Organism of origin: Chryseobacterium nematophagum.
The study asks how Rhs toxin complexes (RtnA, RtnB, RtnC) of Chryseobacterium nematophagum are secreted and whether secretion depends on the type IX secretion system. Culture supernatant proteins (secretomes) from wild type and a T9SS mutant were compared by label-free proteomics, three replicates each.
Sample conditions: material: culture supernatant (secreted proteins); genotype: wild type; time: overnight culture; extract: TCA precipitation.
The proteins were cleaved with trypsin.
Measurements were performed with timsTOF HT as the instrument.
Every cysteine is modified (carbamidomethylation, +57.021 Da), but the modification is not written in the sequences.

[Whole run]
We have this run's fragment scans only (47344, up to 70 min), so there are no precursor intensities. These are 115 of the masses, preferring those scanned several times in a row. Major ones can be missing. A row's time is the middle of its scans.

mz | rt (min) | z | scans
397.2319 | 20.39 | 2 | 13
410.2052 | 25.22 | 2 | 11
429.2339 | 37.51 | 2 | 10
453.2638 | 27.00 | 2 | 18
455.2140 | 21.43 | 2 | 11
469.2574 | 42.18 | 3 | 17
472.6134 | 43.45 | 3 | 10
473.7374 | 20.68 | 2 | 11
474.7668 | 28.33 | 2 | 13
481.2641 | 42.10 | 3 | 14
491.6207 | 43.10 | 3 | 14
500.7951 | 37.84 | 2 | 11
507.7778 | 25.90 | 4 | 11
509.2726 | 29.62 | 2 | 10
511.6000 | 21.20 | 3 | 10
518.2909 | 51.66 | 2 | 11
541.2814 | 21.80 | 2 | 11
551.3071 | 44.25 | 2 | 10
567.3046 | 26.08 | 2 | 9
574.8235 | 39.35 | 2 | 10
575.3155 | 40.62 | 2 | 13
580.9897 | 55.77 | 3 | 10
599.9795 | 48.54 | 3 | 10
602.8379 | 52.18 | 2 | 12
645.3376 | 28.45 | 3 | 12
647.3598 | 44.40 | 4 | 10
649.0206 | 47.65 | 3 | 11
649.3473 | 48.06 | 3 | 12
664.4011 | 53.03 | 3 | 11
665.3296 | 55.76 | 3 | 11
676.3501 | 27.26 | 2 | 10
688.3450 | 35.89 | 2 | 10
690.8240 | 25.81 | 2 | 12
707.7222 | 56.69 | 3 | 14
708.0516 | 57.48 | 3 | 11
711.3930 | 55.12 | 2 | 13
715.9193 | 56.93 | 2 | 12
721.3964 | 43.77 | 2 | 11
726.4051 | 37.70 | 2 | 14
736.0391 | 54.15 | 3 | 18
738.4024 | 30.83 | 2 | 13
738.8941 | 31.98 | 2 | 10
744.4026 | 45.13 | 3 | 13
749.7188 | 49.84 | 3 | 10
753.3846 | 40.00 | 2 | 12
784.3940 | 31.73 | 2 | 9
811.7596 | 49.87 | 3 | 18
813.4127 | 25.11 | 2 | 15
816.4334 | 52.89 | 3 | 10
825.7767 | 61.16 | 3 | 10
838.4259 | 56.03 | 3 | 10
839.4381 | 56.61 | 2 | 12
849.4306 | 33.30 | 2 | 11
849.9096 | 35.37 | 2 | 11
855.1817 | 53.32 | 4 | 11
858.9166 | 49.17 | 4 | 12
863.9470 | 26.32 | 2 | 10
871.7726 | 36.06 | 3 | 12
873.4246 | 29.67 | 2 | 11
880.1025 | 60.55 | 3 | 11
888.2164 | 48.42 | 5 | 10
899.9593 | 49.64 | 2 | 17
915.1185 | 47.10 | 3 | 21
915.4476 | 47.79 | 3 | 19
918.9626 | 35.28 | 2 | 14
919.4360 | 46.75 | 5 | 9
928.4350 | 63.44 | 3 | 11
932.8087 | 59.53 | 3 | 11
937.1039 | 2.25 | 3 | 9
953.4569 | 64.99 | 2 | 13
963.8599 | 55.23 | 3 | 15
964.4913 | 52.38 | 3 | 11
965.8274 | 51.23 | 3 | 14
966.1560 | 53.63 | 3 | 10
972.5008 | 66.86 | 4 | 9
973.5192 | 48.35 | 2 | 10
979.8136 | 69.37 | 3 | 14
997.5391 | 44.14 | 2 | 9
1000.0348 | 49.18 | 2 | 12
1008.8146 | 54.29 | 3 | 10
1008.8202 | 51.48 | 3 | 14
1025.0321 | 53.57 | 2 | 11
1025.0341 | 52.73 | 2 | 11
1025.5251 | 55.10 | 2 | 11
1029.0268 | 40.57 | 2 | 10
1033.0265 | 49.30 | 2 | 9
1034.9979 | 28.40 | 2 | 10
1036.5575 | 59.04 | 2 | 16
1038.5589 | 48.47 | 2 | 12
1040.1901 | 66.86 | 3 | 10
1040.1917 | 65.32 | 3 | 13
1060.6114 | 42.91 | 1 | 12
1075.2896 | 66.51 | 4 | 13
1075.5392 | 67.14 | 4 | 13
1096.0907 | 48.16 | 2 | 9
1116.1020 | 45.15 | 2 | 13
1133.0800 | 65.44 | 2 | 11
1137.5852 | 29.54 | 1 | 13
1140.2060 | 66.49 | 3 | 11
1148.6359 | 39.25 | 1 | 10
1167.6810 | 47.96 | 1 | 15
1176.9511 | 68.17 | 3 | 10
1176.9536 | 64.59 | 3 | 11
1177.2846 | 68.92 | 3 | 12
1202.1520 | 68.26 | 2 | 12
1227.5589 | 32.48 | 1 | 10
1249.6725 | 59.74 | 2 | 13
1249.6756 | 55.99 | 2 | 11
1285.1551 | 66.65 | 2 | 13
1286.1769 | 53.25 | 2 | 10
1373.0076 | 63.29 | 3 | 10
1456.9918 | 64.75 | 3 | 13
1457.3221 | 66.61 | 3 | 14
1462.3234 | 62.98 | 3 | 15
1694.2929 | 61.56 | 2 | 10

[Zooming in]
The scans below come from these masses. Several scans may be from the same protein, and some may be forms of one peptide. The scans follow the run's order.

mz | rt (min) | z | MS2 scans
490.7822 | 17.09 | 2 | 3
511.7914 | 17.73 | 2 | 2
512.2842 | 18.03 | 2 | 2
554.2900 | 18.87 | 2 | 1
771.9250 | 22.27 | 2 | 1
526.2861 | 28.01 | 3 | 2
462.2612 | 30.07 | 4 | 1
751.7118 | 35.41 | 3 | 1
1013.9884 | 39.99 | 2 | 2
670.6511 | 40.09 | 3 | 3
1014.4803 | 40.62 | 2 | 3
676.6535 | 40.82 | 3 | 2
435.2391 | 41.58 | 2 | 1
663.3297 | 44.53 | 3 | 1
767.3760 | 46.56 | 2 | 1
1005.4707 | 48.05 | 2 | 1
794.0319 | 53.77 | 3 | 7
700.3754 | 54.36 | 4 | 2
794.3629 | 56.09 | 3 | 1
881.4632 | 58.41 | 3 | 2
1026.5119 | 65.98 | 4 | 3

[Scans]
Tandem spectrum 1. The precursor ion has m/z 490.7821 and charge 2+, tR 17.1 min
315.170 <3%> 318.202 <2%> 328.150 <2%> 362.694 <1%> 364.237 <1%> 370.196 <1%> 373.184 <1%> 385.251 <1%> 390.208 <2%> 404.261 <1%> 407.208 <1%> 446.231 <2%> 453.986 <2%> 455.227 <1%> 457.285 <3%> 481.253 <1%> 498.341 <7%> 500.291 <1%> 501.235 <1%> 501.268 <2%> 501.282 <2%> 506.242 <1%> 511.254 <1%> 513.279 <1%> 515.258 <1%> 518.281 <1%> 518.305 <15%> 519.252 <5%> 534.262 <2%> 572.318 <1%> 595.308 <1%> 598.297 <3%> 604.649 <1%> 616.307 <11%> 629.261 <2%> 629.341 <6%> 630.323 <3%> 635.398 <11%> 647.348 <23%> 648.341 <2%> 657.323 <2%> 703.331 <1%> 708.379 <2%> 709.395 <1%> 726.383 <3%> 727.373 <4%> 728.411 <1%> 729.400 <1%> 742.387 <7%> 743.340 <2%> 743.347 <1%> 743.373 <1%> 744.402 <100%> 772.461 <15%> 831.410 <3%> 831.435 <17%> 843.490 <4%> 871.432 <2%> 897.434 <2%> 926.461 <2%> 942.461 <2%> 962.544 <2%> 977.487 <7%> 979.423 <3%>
Likeliest peptide: HAHHIIPR
ID confidence: 0.90
From: Uncharacterized protein (D1632_00145, A0A3M7LEV2)
Peaks accounted for: 385.251 y3, 498.341 y4, 635.398 y5, 318.202 y5++, 772.461 y6, 843.490 y7, 709.395 b6, 328.150 b3-H2O
Probable second peptide in the scan: FSPENTRK, 2+, precursor 489.75. Ions: 404.261 y3, 518.305 y4, 647.348 y5, 744.402 y6, 831.435 y7

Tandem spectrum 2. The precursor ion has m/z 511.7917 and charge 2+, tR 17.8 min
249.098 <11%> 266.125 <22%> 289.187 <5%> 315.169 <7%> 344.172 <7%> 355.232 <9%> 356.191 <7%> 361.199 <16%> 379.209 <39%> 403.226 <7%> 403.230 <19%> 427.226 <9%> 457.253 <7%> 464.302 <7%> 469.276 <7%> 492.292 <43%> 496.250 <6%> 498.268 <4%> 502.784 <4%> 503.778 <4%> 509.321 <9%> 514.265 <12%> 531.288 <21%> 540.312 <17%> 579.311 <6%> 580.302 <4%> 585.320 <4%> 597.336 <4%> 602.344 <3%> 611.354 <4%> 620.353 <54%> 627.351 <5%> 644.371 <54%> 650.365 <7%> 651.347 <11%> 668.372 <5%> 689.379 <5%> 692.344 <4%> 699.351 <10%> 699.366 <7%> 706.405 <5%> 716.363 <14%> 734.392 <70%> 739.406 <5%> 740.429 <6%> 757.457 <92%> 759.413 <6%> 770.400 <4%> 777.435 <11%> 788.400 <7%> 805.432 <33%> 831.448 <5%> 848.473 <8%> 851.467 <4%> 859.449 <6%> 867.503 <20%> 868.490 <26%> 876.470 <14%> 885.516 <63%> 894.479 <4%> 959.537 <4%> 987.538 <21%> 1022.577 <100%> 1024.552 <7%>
Likeliest peptide: HQIIQNAAK
ID confidence: 0.99
From: Uncharacterized protein (D1632_00145, A0A3M7LEV2)
Peaks accounted for: 289.187 y3, 403.230 y4, 531.288 y5, 644.371 y6, 757.457 y7, 885.516 y8, 266.125 b2, 379.209 b3, 492.292 b4, 620.353 b5, 734.392 b6, 805.432 b7, 876.470 b8, 514.265 y5-NH3, 627.351 y6-NH3, 740.429 y7-NH3, 868.490 y8-NH3, 249.098 b2-NH3, 361.199 b3-H2O, 602.344 b5-H2O, 788.400 b7-NH3, 859.449 b8-NH3, 777.435 a7, 848.473 a8, 502.784 precursor-H2O++, 1022.577 precursor, 355.232 int(QII), 356.191 int(IQN), 469.276 int(IIQN)

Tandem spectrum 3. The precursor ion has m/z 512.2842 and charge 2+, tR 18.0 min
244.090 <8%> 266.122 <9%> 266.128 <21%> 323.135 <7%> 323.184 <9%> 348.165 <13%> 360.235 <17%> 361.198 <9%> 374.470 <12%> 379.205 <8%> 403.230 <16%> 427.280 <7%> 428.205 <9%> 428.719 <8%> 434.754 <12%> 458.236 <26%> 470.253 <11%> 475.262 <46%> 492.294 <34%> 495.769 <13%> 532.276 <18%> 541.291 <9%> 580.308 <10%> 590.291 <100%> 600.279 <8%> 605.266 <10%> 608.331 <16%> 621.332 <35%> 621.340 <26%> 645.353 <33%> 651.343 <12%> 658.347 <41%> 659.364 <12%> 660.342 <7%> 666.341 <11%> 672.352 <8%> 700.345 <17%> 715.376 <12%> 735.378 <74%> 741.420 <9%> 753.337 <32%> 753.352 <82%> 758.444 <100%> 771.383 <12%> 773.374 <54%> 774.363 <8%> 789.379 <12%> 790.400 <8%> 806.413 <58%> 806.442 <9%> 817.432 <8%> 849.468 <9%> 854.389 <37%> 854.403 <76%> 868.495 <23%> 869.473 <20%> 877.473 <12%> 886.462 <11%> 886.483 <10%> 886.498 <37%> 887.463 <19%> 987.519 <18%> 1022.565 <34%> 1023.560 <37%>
Against scan 2, this peptide measures about 0.99 Da heavier. The peaks in common include scan 2's b2, b3, b4 and y4. Shifted by that mass: that scan's b5 to 621.332, b6 to 735.378, b7 to 806.413, y5 to 532.276, y6 to 645.353.
Likeliest peptide: HQIIQ(deam)NAAK
ID confidence: 0.99
From: Uncharacterized protein (D1632_00145, A0A3M7LEV2)
Peaks accounted for: 403.230 y4, 532.276 y5, 645.353 y6, 323.184 y6++, 758.444 y7, 886.498 y8, 266.122 b2, 379.205 b3, 492.294 b4, 621.332 b5, 735.378 b6, 806.413 b7, 741.420 y7-NH3, 869.473 y8-NH3, 361.198 b3-H2O, 475.262 b4-NH3, 789.379 b7-NH3, 1023.560 precursor

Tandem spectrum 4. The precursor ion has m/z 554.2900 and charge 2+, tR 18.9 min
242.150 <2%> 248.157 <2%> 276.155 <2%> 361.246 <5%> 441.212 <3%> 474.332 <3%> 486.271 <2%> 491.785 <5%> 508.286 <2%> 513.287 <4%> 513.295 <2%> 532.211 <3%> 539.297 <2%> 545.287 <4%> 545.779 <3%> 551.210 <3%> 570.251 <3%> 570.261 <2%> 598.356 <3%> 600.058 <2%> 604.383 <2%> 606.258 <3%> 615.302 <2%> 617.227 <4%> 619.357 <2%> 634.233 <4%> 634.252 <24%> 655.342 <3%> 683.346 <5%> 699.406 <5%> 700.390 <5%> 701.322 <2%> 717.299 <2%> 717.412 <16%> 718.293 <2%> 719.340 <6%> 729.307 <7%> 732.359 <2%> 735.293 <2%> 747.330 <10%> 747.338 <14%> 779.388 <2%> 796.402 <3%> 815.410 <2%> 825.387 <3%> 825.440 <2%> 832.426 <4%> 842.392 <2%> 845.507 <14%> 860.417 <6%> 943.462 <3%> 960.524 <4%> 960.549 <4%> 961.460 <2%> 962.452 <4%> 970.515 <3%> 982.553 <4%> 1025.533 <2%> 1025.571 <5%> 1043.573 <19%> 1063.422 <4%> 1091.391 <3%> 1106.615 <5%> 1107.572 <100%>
Likeliest peptide: M(ox)DKNEILTK
ID confidence: 0.99
From: Acyl carrier protein (D1632_03450, A0A3M7LHG2)
Peaks accounted for: 248.157 y2, 361.246 y3, 474.332 y4, 717.412 y6, 845.507 y7, 960.524 y8, 634.252 b5, 747.338 b6, 860.417 b7, 961.460 b8, 699.406 y6-H2O, 700.390 y6-NH3, 570.251 b5-CH4SO, 617.227 b5-NH3, 842.392 b7-H2O, 943.462 b8-H2O, 606.258 a5, 719.340 a6, 832.426 a7, 545.287 precursor-H2O++, 545.779 precursor-NH3++, 1107.572 precursor

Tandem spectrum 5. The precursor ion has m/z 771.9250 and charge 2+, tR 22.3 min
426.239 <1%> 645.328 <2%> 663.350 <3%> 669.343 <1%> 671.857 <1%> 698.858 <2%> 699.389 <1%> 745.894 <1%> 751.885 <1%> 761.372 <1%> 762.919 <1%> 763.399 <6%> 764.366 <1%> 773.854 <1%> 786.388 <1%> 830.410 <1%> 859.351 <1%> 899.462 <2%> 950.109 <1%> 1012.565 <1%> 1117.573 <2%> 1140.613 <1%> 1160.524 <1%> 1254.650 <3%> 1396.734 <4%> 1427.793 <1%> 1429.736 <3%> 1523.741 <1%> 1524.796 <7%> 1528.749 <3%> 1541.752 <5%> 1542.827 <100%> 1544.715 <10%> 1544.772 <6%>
Compared with scan 2, the neutral mass is about 520.27 Da heavier. Shifted by that mass: that scan's b2 to 786.388 (b6 here), b3 to 899.462 (b7 here), b4 to 1012.565 (b8 here), b5 to 1140.613 (b9 here), b6 to 1254.650 (b10 here).
Likeliest peptide: SLYRHQ(deam)IIQNAAK
ID confidence: 0.85
Lower-ranked matches: anything else [0.15]
From: Uncharacterized protein (D1632_00145, A0A3M7LEV2)
Peaks accounted for: 671.857 y11++, 786.388 b6, 899.462 b7, 1012.565 b8, 1140.613 b9, 1254.650 b10, 663.350 b11++, 1396.734 b12, 698.858 b12++, 762.919 precursor-H2O++, 763.399 precursor-NH3++, 1542.827 precursor

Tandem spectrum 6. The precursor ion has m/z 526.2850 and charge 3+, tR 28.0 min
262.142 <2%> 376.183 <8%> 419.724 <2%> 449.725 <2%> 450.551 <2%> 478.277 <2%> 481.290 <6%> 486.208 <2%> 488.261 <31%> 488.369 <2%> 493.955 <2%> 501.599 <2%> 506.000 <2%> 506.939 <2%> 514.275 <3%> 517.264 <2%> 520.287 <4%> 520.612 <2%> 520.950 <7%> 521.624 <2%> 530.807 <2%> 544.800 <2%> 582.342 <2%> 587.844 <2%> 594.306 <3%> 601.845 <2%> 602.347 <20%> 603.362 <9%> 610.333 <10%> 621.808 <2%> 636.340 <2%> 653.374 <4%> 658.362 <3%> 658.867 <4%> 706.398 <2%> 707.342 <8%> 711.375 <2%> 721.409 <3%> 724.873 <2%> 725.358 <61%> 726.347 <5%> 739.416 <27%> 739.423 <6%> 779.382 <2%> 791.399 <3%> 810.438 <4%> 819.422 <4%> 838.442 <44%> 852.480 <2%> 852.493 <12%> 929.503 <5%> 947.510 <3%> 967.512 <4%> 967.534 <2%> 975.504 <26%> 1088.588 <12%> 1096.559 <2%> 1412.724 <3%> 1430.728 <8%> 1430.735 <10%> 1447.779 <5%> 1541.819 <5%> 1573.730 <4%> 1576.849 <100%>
Likeliest peptide: RPVQEDLHLINDK
ID confidence: 0.99
From: Translation initiation factor IF-3 (infC, A0A3M7LF13)
Peaks accounted for: 262.142 y2, 376.183 y3, 602.347 y5, 739.416 y6, 852.493 y7, 967.512 y8, 1096.559 y9, 481.290 b4, 610.333 b5, 725.358 b6, 838.442 b7, 419.724 b7++, 975.504 b8, 488.261 b8++, 1088.588 b9, 544.800 b9++, 658.362 b11++, 1430.735 b12, 721.409 y6-H2O, 707.342 b6-H2O, 1412.724 b12-H2O, 947.510 a8, 520.287 precursor-H2O+++, 520.612 precursor-NH3+++, 1576.849 precursor, 478.277 int(HLIN), 658.867 b11++ isotope

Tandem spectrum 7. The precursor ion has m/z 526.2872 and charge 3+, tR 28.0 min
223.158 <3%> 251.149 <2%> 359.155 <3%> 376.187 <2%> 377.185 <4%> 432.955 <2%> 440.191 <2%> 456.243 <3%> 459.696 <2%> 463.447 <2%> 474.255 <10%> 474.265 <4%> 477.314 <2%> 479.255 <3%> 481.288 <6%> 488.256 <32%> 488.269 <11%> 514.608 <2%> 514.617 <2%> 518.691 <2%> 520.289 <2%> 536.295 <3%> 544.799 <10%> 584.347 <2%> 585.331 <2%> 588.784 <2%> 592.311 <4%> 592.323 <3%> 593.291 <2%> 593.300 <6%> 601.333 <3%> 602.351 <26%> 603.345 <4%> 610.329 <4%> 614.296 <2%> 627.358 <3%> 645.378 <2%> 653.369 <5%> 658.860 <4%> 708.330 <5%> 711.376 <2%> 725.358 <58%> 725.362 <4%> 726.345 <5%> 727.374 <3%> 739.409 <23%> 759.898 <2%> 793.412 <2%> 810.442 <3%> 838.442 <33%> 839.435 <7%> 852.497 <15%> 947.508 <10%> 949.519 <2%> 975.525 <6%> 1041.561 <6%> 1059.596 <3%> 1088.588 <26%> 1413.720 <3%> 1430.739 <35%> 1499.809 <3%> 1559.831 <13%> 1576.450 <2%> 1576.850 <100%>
Same precursor as scan 6 and at about the same time. Recurring here: that scan's b8++, b9, b9++, b12, y3, y5, y6 and y7.
Likeliest peptide: RPVQEDLHLINDK
ID confidence: 0.99
From: Translation initiation factor IF-3 (infC, A0A3M7LF13)
Peaks accounted for: 376.187 y3, 602.351 y5, 739.409 y6, 852.497 y7, 474.255 y12+++, 481.288 b4, 610.329 b5, 725.358 b6, 838.442 b7, 488.256 b8++, 1088.588 b9, 544.799 b9++, 601.333 b10++, 1430.739 b12, 359.155 y3-NH3, 584.347 y5-H2O, 585.331 y5-NH3, 949.519 y8-H2O, 592.323 b5-H2O, 593.300 b5-NH3, 708.330 b6-NH3, 479.255 b8-H2O++, 1413.720 b12-NH3, 810.442 a7, 520.289 precursor-H2O+++, 1576.850 precursor, 251.149 int(LH), 456.243 int(LIND)

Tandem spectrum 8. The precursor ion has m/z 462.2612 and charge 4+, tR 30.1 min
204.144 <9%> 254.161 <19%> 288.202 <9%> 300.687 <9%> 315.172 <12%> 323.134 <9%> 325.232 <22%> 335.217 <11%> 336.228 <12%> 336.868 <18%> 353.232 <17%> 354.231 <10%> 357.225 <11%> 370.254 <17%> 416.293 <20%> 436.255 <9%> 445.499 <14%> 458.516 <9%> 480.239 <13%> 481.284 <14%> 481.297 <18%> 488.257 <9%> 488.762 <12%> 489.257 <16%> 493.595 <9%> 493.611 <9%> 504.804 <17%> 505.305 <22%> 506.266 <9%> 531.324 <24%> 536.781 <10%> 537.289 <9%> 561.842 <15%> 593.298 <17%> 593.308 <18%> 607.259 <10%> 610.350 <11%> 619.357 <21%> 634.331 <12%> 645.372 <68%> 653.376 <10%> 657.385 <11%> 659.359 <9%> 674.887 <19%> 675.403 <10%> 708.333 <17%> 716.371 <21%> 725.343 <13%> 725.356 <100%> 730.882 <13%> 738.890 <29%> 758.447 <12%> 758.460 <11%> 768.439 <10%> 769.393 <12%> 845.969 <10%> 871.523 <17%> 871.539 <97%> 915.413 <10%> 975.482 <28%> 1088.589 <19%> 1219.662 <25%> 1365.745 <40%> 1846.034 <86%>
Against scan 7, the neutral mass is about 269.18 Da heavier. Recurring here: scan 7's b4, b6, b8++ and b9. Moved by the same mass: scan 7's y3 to 645.372 (y5 here), y5 to 871.539 (y7 here).
Likeliest peptide: RPVQEDLHLINDKIR
ID confidence: 0.99
From: Translation initiation factor IF-3 (infC, A0A3M7LF13)
Peaks accounted for: 288.202 y2, 416.293 y3, 531.324 y4, 645.372 y5, 758.447 y6, 871.539 y7, 504.804 y8++, 336.868 y8+++, 1365.745 y11, 254.161 b2, 353.232 b3, 481.284 b4, 725.356 b6, 975.482 b8, 488.257 b8++, 1088.589 b9, 1219.662 y10-NH3, 610.350 y10-NH3++, 738.890 y12-NH3++, 335.217 b3-H2O, 593.308 b5-NH3, 708.333 b6-NH3, 325.232 a3, 1846.034 precursor

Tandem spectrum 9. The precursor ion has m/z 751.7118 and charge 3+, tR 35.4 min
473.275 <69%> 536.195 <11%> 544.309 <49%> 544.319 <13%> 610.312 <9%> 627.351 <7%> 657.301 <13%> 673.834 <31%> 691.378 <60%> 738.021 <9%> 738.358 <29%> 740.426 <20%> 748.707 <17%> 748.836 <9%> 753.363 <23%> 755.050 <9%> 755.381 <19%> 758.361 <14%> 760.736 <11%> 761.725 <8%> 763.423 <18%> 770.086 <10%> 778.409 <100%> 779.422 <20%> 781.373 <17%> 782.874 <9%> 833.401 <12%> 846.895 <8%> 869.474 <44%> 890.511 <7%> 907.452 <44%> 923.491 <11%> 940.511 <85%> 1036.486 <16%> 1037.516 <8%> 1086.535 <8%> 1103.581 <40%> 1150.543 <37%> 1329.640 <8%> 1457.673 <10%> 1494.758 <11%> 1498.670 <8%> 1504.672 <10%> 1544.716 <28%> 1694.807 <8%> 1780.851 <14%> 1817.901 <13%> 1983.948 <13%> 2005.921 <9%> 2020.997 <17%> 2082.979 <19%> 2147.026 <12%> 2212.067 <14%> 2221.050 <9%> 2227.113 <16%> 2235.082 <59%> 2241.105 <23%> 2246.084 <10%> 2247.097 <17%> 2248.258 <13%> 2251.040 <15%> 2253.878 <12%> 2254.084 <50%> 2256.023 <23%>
Likeliest peptide: GIVDKNIEAYNEESFAPQTK
ID confidence: 0.99
From: Damage-inducible protein DinB (D1632_06835, A0A3M7LCU8)
Peaks accounted for: 473.275 y4, 544.309 y5, 691.378 y6, 778.409 y7, 907.452 y8, 1036.486 y9, 1150.543 y10, 657.301 y11++, 1983.948 y17, 2082.979 y18, 627.351 b6, 740.426 b7, 869.474 b8, 940.511 b9, 1103.581 b10, 673.834 b12++, 738.358 b13++, 1780.851 b16, 2005.921 b18, 748.836 y13-NH3++, 610.312 b6-NH3, 923.491 b9-NH3, 1086.535 b10-NH3, 1329.640 b12-NH3, 1457.673 b13-H2O, 1544.716 b14-H2O, 846.895 b15-NH3++

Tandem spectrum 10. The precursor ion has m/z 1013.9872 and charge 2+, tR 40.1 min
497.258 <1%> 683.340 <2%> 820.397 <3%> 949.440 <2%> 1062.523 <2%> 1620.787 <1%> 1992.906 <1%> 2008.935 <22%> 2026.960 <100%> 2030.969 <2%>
Likeliest peptide: QFMTSEQLLEHWQGHR
ID confidence: 0.90
From: Damage-inducible protein DinB (D1632_06835, A0A3M7LCU8)
Peaks accounted for: 497.258 y4, 683.340 y5, 820.397 y6, 949.440 y7, 1062.523 y8, 1620.787 y13, 2026.960 precursor

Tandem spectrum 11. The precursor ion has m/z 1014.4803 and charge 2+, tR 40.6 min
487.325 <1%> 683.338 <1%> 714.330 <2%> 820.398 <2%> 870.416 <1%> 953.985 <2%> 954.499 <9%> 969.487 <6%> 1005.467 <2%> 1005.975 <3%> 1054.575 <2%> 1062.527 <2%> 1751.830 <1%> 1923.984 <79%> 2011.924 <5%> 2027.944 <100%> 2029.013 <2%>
Likeliest peptide: QFMTSEQLLEHWQGHR isolated at M+1
ID confidence: 0.80
Lower-ranked matches: Q(deam)FMTSEQLLEHWQGHR [0.05]
From: Damage-inducible protein DinB (D1632_06835, A0A3M7LCU8)
Fragments explained for the first candidate: 683.338 y5, 820.398 y6, 1062.527 y8, 1751.830 y14, 1005.467 precursor-NH3++, 1005.975 precursor-NH3++ isotope

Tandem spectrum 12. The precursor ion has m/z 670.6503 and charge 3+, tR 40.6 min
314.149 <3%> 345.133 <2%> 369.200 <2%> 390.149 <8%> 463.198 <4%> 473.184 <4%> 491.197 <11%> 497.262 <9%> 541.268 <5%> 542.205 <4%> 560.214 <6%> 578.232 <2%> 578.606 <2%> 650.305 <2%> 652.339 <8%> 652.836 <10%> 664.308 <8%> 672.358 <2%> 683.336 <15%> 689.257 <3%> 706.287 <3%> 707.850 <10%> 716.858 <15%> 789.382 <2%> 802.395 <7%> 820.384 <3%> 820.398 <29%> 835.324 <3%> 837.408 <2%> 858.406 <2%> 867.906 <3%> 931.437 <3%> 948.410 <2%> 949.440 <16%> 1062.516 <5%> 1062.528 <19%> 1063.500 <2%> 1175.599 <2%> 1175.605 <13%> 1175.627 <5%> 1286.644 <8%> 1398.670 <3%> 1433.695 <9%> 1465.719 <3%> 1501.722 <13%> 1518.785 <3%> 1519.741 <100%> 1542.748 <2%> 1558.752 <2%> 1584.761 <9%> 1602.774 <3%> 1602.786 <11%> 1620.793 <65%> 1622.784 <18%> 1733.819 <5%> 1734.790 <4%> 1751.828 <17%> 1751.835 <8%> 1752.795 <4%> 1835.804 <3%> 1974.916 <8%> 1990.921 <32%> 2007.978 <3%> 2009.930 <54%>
Relative to scan 10, the neutral mass is about 17.03 Da lighter. Recurring here: that scan's y4, y5, y6, y7, y8 and y13.
Likeliest peptide: (pyro)-QFMTSEQLLEHWQGHR
ID confidence: 0.99
From: Damage-inducible protein DinB (D1632_06835, A0A3M7LCU8)
Peaks accounted for: 369.200 y3, 497.262 y4, 683.336 y5, 820.398 y6, 949.440 y7, 1062.528 y8, 1175.605 y9, 652.339 y10++, 716.858 y11++, 1519.741 y12, 1620.793 y13, 1751.828 y14, 390.149 b3, 491.197 b4, 578.232 b5, 835.324 b7, 948.410 b8, 664.308 b11++, 1835.804 b15, 931.437 y7-H2O, 1286.644 y10-NH3, 707.850 y11-H2O++, 1501.722 y12-H2O, 1602.774 y13-H2O, 802.395 y13-NH3++, 1733.819 y14-H2O, 1734.790 y14-NH3, 867.906 y14-NH3++, 473.184 b4-H2O, 560.214 b5-H2O, 689.257 b6-H2O, 463.198 a4, 2009.930 precursor, 652.836 y10++ isotope

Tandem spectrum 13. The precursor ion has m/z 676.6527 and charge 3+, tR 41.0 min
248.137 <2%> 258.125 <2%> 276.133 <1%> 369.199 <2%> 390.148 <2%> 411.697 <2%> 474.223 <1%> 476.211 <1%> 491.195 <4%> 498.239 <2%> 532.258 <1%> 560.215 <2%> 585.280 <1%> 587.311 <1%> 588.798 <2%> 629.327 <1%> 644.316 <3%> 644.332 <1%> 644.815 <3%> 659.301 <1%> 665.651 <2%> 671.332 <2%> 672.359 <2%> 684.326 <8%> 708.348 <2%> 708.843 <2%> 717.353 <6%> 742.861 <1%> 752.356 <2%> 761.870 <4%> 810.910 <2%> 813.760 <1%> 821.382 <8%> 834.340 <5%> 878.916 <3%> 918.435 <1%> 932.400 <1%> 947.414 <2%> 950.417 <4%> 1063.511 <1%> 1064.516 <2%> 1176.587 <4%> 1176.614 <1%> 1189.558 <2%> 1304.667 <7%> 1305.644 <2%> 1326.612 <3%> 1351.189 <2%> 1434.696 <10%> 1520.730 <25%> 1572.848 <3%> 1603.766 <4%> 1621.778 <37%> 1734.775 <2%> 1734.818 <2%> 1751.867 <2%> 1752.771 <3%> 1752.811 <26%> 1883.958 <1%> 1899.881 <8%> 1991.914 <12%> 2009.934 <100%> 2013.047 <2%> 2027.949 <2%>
Against scan 10, this peptide measures about 0.98 Da heavier. Moved by the same mass: that scan's y4 to 498.239, y5 to 684.326, y6 to 821.382, y7 to 950.417, y8 to 1063.511.
Likeliest peptide: QFMTSEQLLEHWQ(deam)GHR
ID confidence: 0.99
From: Damage-inducible protein DinB (D1632_06835, A0A3M7LCU8)
Peaks accounted for: 369.199 y3, 498.239 y4, 684.326 y5, 821.382 y6, 950.417 y7, 1063.511 y8, 532.258 y8++, 1176.587 y9, 588.798 y9++, 1304.667 y10, 717.353 y11++, 1520.730 y12, 1621.778 y13, 1752.811 y14, 1899.881 y15, 276.133 b2, 932.400 y7-H2O, 644.316 y10-NH3++, 708.348 y11-H2O++, 708.843 y11-NH3++, 752.356 y12-NH3++, 1603.766 y13-H2O, 1734.818 y14-H2O, 258.125 b2-H2O, 390.148 b3-NH3, 491.195 b4-NH3, 834.340 b7-H2O, 947.414 b8-H2O, 1189.558 b10-H2O, 1326.612 b11-H2O, 248.137 a2, 2027.949 precursor, 644.815 y10-NH3++ isotope, 1064.516 y8 isotope

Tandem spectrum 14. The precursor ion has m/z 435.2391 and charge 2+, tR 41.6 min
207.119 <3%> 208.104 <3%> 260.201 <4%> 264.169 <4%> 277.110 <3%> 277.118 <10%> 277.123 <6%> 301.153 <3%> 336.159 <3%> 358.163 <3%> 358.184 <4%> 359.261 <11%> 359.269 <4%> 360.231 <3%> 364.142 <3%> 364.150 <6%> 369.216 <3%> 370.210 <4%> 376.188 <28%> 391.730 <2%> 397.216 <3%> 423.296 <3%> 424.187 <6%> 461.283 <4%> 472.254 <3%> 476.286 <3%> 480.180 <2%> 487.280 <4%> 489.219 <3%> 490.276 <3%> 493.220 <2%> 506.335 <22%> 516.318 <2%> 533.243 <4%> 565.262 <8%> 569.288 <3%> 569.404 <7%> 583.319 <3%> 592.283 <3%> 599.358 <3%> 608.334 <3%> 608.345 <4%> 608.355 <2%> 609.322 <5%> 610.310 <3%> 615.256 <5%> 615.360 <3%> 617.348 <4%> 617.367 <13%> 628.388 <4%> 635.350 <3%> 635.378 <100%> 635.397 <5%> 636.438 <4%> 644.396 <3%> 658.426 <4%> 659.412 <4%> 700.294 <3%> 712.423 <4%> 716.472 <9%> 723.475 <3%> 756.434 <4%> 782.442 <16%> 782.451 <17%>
Likeliest peptide: SFEFVIK
ID confidence: 0.98
From: Large ribosomal subunit protein uL11 (rplK, A0A3M7L9A4)
Peaks accounted for: 260.201 y2, 359.269 y3, 506.335 y4, 635.378 y5, 782.442 y6, 391.730 y6++, 364.150 b3, 617.367 y5-H2O, 592.283 b5-H2O, 336.159 a3, 277.118 int(FE), 360.231 int(FVI), 376.188 int(EFV), 424.187 int(FEF)

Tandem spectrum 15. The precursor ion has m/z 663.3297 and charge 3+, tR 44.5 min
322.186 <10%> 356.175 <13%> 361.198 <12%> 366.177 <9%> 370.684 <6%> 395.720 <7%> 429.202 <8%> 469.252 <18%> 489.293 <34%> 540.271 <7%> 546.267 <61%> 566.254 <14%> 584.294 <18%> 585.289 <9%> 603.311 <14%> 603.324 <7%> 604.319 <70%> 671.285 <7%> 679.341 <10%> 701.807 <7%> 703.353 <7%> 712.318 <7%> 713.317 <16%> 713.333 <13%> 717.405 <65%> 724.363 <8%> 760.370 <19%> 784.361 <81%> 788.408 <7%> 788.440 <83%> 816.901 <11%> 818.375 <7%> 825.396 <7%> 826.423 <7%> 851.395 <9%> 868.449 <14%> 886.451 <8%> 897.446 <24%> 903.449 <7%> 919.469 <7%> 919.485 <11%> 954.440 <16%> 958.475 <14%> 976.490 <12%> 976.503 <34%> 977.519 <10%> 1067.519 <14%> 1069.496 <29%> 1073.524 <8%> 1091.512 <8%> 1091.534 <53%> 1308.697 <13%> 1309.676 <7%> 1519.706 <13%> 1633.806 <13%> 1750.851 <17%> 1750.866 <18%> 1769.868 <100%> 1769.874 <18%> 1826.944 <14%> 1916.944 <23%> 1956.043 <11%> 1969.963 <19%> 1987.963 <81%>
Likeliest peptide: AFHIDEALN(deam)GMAIDKWR
ID confidence: 0.99
From: Uncharacterized protein (D1632_00145, A0A3M7LEV2)
Peaks accounted for: 361.198 y2, 489.293 y3, 604.319 y4, 717.405 y5, 788.440 y6, 919.485 y7, 976.503 y8, 1091.534 y9, 546.267 y9++, 1519.706 y13, 760.370 y13++, 816.901 y14++, 1769.868 y15, 1916.944 y16, 356.175 b3, 469.252 b4, 713.333 b6, 784.361 b7, 897.446 b8, 1069.496 b10, 1073.524 y9-H2O, 1987.963 precursor, 366.177 int(HID)

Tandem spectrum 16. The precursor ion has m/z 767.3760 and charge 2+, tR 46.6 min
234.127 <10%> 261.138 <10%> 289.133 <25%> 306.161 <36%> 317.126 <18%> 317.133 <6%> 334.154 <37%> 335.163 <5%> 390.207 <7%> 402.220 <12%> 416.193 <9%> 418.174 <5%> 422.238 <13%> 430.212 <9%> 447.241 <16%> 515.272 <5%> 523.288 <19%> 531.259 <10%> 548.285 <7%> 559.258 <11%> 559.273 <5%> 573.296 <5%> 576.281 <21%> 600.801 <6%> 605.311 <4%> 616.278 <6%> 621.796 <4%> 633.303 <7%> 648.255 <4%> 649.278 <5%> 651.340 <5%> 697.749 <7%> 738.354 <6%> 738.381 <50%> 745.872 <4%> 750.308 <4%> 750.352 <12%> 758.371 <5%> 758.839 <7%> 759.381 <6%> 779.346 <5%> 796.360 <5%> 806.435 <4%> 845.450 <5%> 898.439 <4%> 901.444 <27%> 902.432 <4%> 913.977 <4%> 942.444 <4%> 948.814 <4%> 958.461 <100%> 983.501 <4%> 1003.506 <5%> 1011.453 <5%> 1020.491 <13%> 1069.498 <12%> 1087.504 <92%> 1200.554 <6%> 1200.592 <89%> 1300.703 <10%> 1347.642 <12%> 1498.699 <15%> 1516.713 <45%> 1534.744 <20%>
Likeliest peptide: WFLEGYSQTFQK
ID confidence: 0.99
From: Uncharacterized protein (D1632_00145, A0A3M7LEV2)
Peaks accounted for: 422.238 y3, 523.288 y4, 651.340 y5, 738.381 y6, 901.444 y7, 958.461 y8, 1087.504 y9, 1200.592 y10, 600.801 y10++, 1347.642 y11, 334.154 b2, 447.241 b3, 576.281 b4, 633.303 b5, 796.360 b6, 1011.453 b8, 1069.498 y9-H2O, 306.161 a2, 548.285 a4, 605.311 a5, 758.371 precursor-H2O++

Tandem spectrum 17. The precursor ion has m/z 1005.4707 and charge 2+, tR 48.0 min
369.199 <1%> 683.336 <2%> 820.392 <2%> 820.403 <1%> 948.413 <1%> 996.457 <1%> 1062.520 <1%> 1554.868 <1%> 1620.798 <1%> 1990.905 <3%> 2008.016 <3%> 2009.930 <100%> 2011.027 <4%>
The same neutral mass as scan 12, in a different charge state, but 7 min later. Recurring here: that scan's b8, y3, y5, y6, y8 and y13.
Likeliest peptide: (pyro)-QFMTSEQLLEHWQGHR
ID confidence: 0.90
From: Damage-inducible protein DinB (D1632_06835, A0A3M7LCU8)
Peaks accounted for: 369.199 y3, 683.336 y5, 820.392 y6, 1062.520 y8, 1620.798 y13, 948.413 b8, 996.457 precursor-H2O++, 2009.930 precursor

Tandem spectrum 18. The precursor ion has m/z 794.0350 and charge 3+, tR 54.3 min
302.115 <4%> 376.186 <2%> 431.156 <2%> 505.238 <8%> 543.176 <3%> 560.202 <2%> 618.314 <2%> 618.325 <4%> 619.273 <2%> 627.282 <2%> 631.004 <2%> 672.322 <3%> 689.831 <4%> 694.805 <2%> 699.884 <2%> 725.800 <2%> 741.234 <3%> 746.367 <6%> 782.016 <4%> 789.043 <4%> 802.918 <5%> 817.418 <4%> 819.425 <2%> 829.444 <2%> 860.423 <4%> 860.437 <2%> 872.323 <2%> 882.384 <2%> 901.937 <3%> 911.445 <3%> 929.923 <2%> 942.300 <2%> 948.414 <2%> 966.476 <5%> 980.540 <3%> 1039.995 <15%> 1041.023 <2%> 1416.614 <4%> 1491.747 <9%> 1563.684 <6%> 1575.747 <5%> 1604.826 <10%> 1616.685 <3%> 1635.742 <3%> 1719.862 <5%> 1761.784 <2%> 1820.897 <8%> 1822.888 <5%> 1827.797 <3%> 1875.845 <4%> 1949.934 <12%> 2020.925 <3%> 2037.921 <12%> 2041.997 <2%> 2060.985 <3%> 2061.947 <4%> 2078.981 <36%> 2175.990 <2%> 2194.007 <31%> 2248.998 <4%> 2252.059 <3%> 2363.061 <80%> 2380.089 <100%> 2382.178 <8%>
Likeliest peptide: WDEETDIINHYFAQISENR
ID confidence: 0.99
From: Damage-inducible protein DinB (D1632_06835, A0A3M7LCU8)
Peaks accounted for: 505.238 y4, 618.325 y5, 817.418 y7, 689.831 y11++, 1491.747 y12, 1604.826 y13, 802.918 y13++, 1719.862 y14, 860.423 y14++, 1820.897 y15, 1949.934 y16, 2078.981 y17, 1039.995 y17++, 2194.007 y18, 302.115 b2, 431.156 b3, 560.202 b4, 627.282 b10++, 1416.614 b11, 1563.684 b12, 1875.845 b15, 901.937 y15-H2O++, 966.476 y16-H2O++, 2060.985 y17-H2O, 2061.947 y17-NH3, 2175.990 y18-H2O, 1616.685 b13-H2O, 929.923 b15-NH3++, 2380.089 precursor

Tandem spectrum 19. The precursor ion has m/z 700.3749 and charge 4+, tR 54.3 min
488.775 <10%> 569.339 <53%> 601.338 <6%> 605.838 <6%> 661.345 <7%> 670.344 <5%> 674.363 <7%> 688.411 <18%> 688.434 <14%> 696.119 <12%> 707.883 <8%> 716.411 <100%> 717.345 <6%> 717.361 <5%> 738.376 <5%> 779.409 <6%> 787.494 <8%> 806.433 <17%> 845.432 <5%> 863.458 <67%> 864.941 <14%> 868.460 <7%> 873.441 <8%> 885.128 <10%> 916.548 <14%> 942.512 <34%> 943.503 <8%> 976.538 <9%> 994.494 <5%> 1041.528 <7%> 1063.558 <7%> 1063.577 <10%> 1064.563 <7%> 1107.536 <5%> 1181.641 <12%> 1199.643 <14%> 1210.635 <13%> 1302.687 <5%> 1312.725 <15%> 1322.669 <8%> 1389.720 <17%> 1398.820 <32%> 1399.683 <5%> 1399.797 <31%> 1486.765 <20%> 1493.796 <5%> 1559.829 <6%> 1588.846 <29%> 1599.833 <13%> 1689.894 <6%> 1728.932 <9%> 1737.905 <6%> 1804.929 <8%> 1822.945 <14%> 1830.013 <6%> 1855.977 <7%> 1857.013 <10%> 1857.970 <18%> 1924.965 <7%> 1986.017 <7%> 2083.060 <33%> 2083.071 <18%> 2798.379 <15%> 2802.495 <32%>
Likeliest peptide: RVIEAFPEKELFEFSIGGMRPFAK
ID confidence: 0.99
From: Damage-inducible protein DinB (D1632_06835, A0A3M7LCU8)
Peaks accounted for: 806.433 y7, 863.458 y8, 976.538 y9, 488.775 y9++, 1063.577 y10, 1210.635 y11, 670.344 y12++, 1486.765 y13, 1599.833 y14, 864.941 y15++, 1986.017 y17, 2083.071 y18, 569.339 b5, 716.411 b6, 942.512 b8, 1199.643 b10, 1312.725 b11, 1588.846 b13, 868.460 b14++, 1822.945 b15, 601.338 y5-NH3, 1322.669 y12-NH3, 661.345 y12-H2O++, 1181.641 b10-H2O, 1804.929 b15-H2O, 688.411 a6, 696.119 precursor-NH3++++

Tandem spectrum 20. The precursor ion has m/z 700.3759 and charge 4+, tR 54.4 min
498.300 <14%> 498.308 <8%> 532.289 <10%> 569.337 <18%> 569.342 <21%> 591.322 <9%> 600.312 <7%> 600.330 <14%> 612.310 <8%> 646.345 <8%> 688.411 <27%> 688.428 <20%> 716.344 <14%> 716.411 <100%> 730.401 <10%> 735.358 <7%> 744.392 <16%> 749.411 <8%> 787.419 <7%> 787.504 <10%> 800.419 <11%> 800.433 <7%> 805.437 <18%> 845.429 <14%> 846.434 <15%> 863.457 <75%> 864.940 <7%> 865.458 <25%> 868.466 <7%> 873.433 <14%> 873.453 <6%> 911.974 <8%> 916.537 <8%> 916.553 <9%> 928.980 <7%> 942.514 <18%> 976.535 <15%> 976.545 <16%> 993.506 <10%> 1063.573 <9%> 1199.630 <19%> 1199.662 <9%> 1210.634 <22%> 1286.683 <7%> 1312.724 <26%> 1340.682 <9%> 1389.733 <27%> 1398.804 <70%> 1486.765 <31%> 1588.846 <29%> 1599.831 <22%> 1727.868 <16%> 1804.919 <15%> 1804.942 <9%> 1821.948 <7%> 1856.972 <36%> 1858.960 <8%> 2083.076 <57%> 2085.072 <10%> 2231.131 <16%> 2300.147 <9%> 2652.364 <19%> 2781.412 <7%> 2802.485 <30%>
Same precursor as scan 19 and at about the same time. The peaks in common include that scan's y8, y9, y10, y11, y13, y14, y15++ and y18.
Likeliest peptide: RVIEAFPEKELFEFSIGGMRPFAK
ID confidence: 0.99
From: Damage-inducible protein DinB (D1632_06835, A0A3M7LCU8)
Peaks accounted for: 749.411 y6, 863.457 y8, 976.535 y9, 1063.573 y10, 532.289 y10++, 1210.634 y11, 1486.765 y13, 1599.831 y14, 800.419 y14++, 864.940 y15++, 1856.972 y16, 928.980 y16++, 993.506 y17++, 2083.076 y18, 498.300 b4, 569.342 b5, 716.411 b6, 942.514 b8, 1199.630 b10, 600.330 b10++, 1312.724 b11, 730.401 b12++, 1588.846 b13, 868.466 b14++, 911.974 b15++, 2652.364 b23, 846.434 y8-NH3, 735.358 y13-NH3++, 591.322 b10-H2O++, 1804.919 b15-H2O, 688.411 a6, 744.392 int(PEKELF)

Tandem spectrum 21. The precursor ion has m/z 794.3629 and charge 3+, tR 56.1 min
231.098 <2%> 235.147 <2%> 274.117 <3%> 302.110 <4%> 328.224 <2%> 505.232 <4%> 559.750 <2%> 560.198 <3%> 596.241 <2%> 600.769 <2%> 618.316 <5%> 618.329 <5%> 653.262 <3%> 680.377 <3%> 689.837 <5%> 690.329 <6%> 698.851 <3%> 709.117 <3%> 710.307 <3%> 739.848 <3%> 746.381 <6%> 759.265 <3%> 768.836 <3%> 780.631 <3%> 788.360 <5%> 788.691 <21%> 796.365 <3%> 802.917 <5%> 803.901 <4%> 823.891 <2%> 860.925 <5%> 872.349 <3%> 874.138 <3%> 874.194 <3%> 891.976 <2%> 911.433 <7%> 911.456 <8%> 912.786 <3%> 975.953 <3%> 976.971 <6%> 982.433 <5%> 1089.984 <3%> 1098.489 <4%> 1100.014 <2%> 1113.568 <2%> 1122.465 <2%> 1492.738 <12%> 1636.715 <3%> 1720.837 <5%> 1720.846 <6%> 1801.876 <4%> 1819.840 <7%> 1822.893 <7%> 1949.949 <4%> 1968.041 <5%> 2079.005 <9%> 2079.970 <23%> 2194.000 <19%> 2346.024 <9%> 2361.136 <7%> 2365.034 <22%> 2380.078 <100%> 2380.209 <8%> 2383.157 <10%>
Relative to scan 18, this peptide measures about 0.98 Da heavier. The peaks in common include scan 18's b2, b4, y4 and y5. Moved by the same mass, divided by the ion's charge: that scan's y11++ to 690.329, y12 to 1492.738, y14 to 1720.837, y14++ to 860.925, y17 to 2079.970.
Likeliest peptide: WDEETDIIN(deam)HYFAQISENR
ID confidence: 0.85
Lower-ranked matches: anything else [0.15]
From: Damage-inducible protein DinB (D1632_06835, A0A3M7LCU8)
Peaks accounted for: 505.232 y4, 618.316 y5, 746.381 y6, 690.329 y11++, 1492.738 y12, 1720.837 y14, 860.925 y14++, 911.433 y15++, 975.953 y16++, 2079.970 y17, 302.110 b2, 560.198 b4, 982.433 b16++, 274.117 a2, 788.360 precursor-H2O+++, 788.691 precursor-NH3+++

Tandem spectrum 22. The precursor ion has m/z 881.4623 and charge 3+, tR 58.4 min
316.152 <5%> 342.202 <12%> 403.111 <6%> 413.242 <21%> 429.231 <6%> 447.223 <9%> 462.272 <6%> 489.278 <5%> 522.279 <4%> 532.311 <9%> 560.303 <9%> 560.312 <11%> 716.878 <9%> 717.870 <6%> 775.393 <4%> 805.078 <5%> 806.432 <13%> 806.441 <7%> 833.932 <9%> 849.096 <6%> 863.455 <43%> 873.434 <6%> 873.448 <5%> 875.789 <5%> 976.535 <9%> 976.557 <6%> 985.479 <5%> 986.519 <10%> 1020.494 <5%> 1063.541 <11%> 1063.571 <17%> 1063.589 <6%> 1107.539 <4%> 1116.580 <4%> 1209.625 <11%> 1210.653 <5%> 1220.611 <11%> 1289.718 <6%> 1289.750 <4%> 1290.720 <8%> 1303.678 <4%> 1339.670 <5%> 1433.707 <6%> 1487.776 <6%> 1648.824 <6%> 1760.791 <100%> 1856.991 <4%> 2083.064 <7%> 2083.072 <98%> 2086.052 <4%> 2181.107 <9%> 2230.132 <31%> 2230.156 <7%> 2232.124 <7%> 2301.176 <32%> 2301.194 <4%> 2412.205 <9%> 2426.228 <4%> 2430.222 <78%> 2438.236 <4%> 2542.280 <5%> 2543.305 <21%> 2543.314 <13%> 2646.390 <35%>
Against scan 19, the neutral mass is about 156.11 Da lighter. Shared peaks include scan 19's y7, y8, y9, y10, y11 and y18. Moved by the same mass: scan 19's b5 to 413.242 (b4 here), b6 to 560.312 (b5 here).
Likeliest peptide: VIEAFPEKELFEFSIGGMRPFAK
ID confidence: 0.99
From: Damage-inducible protein DinB (D1632_06835, A0A3M7LCU8)
Peaks accounted for: 462.272 y4, 806.432 y7, 863.455 y8, 976.535 y9, 1063.571 y10, 1210.653 y11, 1339.670 y12, 1856.991 y16, 2083.064 y18, 2230.132 y19, 2301.176 y20, 2430.222 y21, 2543.305 y22, 342.202 b3, 413.242 b4, 560.312 b5, 522.279 b9++, 1303.678 b11, 716.878 b12++, 833.932 b14++, 2181.107 b19, 2412.205 y21-H2O, 1648.824 b14-H2O, 532.311 a5, 875.789 precursor-NH3+++

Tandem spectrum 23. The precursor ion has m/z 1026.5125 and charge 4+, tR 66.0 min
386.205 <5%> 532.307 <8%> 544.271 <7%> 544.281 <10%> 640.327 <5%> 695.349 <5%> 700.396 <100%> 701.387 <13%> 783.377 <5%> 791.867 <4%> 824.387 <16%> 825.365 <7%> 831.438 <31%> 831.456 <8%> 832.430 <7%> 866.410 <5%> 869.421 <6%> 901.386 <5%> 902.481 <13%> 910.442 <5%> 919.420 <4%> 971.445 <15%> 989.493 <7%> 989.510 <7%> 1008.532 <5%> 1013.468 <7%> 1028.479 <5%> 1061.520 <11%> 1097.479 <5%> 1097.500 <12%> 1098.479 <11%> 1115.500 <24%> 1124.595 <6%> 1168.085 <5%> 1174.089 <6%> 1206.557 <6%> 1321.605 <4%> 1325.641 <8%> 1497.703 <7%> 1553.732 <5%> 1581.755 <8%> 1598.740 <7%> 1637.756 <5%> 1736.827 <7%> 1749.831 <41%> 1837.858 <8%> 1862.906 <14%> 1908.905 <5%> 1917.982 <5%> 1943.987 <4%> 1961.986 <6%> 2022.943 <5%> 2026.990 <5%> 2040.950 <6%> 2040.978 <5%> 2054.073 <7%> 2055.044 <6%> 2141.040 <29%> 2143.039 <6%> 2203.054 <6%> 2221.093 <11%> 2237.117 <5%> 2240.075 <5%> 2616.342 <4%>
Likeliest peptide: no peptide assigned

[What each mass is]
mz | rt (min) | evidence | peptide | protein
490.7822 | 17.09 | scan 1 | HAHHIIPR | Uncharacterized protein (A0A3M7LEV2)
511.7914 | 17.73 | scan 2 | HQIIQNAAK | Uncharacterized protein (A0A3M7LEV2)
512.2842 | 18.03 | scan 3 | HQIIQ(deam)NAAK | Uncharacterized protein (A0A3M7LEV2)
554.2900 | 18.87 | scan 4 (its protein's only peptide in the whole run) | M(ox)DKNEILTK | Acyl carrier protein (A0A3M7LHG2) (rests on one peptide)
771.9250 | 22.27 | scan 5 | SLYRHQ(deam)IIQNAAK | Uncharacterized protein (A0A3M7LEV2)
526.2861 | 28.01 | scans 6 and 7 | RPVQEDLHLINDK | infC
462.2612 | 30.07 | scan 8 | RPVQEDLHLINDKIR | infC
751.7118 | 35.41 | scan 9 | GIVDKNIEAYNEESFAPQTK | Damage-inducible protein DinB (A0A3M7LCU8)
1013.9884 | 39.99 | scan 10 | QFMTSEQLLEHWQGHR | Damage-inducible protein DinB (A0A3M7LCU8)
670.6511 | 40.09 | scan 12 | (pyro)-QFMTSEQLLEHWQGHR | Damage-inducible protein DinB (A0A3M7LCU8)
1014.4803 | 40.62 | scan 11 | QFMTSEQLLEHWQGHR isolated at M+1 (uncertain) | Damage-inducible protein DinB (A0A3M7LCU8)
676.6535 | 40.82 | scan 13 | QFMTSEQLLEHWQ(deam)GHR | Damage-inducible protein DinB (A0A3M7LCU8)
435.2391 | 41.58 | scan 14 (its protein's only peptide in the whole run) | SFEFVIK | rplK (rests on one peptide)
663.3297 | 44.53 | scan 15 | AFHIDEALN(deam)GMAIDKWR | Uncharacterized protein (A0A3M7LEV2)
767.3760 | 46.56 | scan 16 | WFLEGYSQTFQK | Uncharacterized protein (A0A3M7LEV2)
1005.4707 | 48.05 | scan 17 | (pyro)-QFMTSEQLLEHWQGHR | Damage-inducible protein DinB (A0A3M7LCU8)
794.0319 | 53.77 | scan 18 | WDEETDIINHYFAQISENR | Damage-inducible protein DinB (A0A3M7LCU8)
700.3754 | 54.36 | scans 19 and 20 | RVIEAFPEKELFEFSIGGMRPFAK | Damage-inducible protein DinB (A0A3M7LCU8)
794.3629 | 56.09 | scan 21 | WDEETDIIN(deam)HYFAQISENR | Damage-inducible protein DinB (A0A3M7LCU8)
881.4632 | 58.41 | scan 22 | VIEAFPEKELFEFSIGGMRPFAK | Damage-inducible protein DinB (A0A3M7LCU8)
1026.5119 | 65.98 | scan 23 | unknown | -

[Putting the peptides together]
- Scans 1, 2, 3, 5, 15 and 16: 5 peptides of Uncharacterized protein (D1632_00145, A0A3M7LEV2). These scans cover residues 359-370, 576-596 and 600-616 of its 674 residues.
- Scans 6, 7 and 8: 2 peptides of Translation initiation factor IF-3 (infC, A0A3M7LF13). These scans cover residues 13-27 of its 186 residues.
- Scans 9, 10, 11, 12, 13, 17, 18, 19, 20, 21 and 22: 5 peptides of Damage-inducible protein DinB (D1632_06835, A0A3M7LCU8). These scans cover residues 10-25, 30-53, 68-87 and 94-112 of its 163 residues.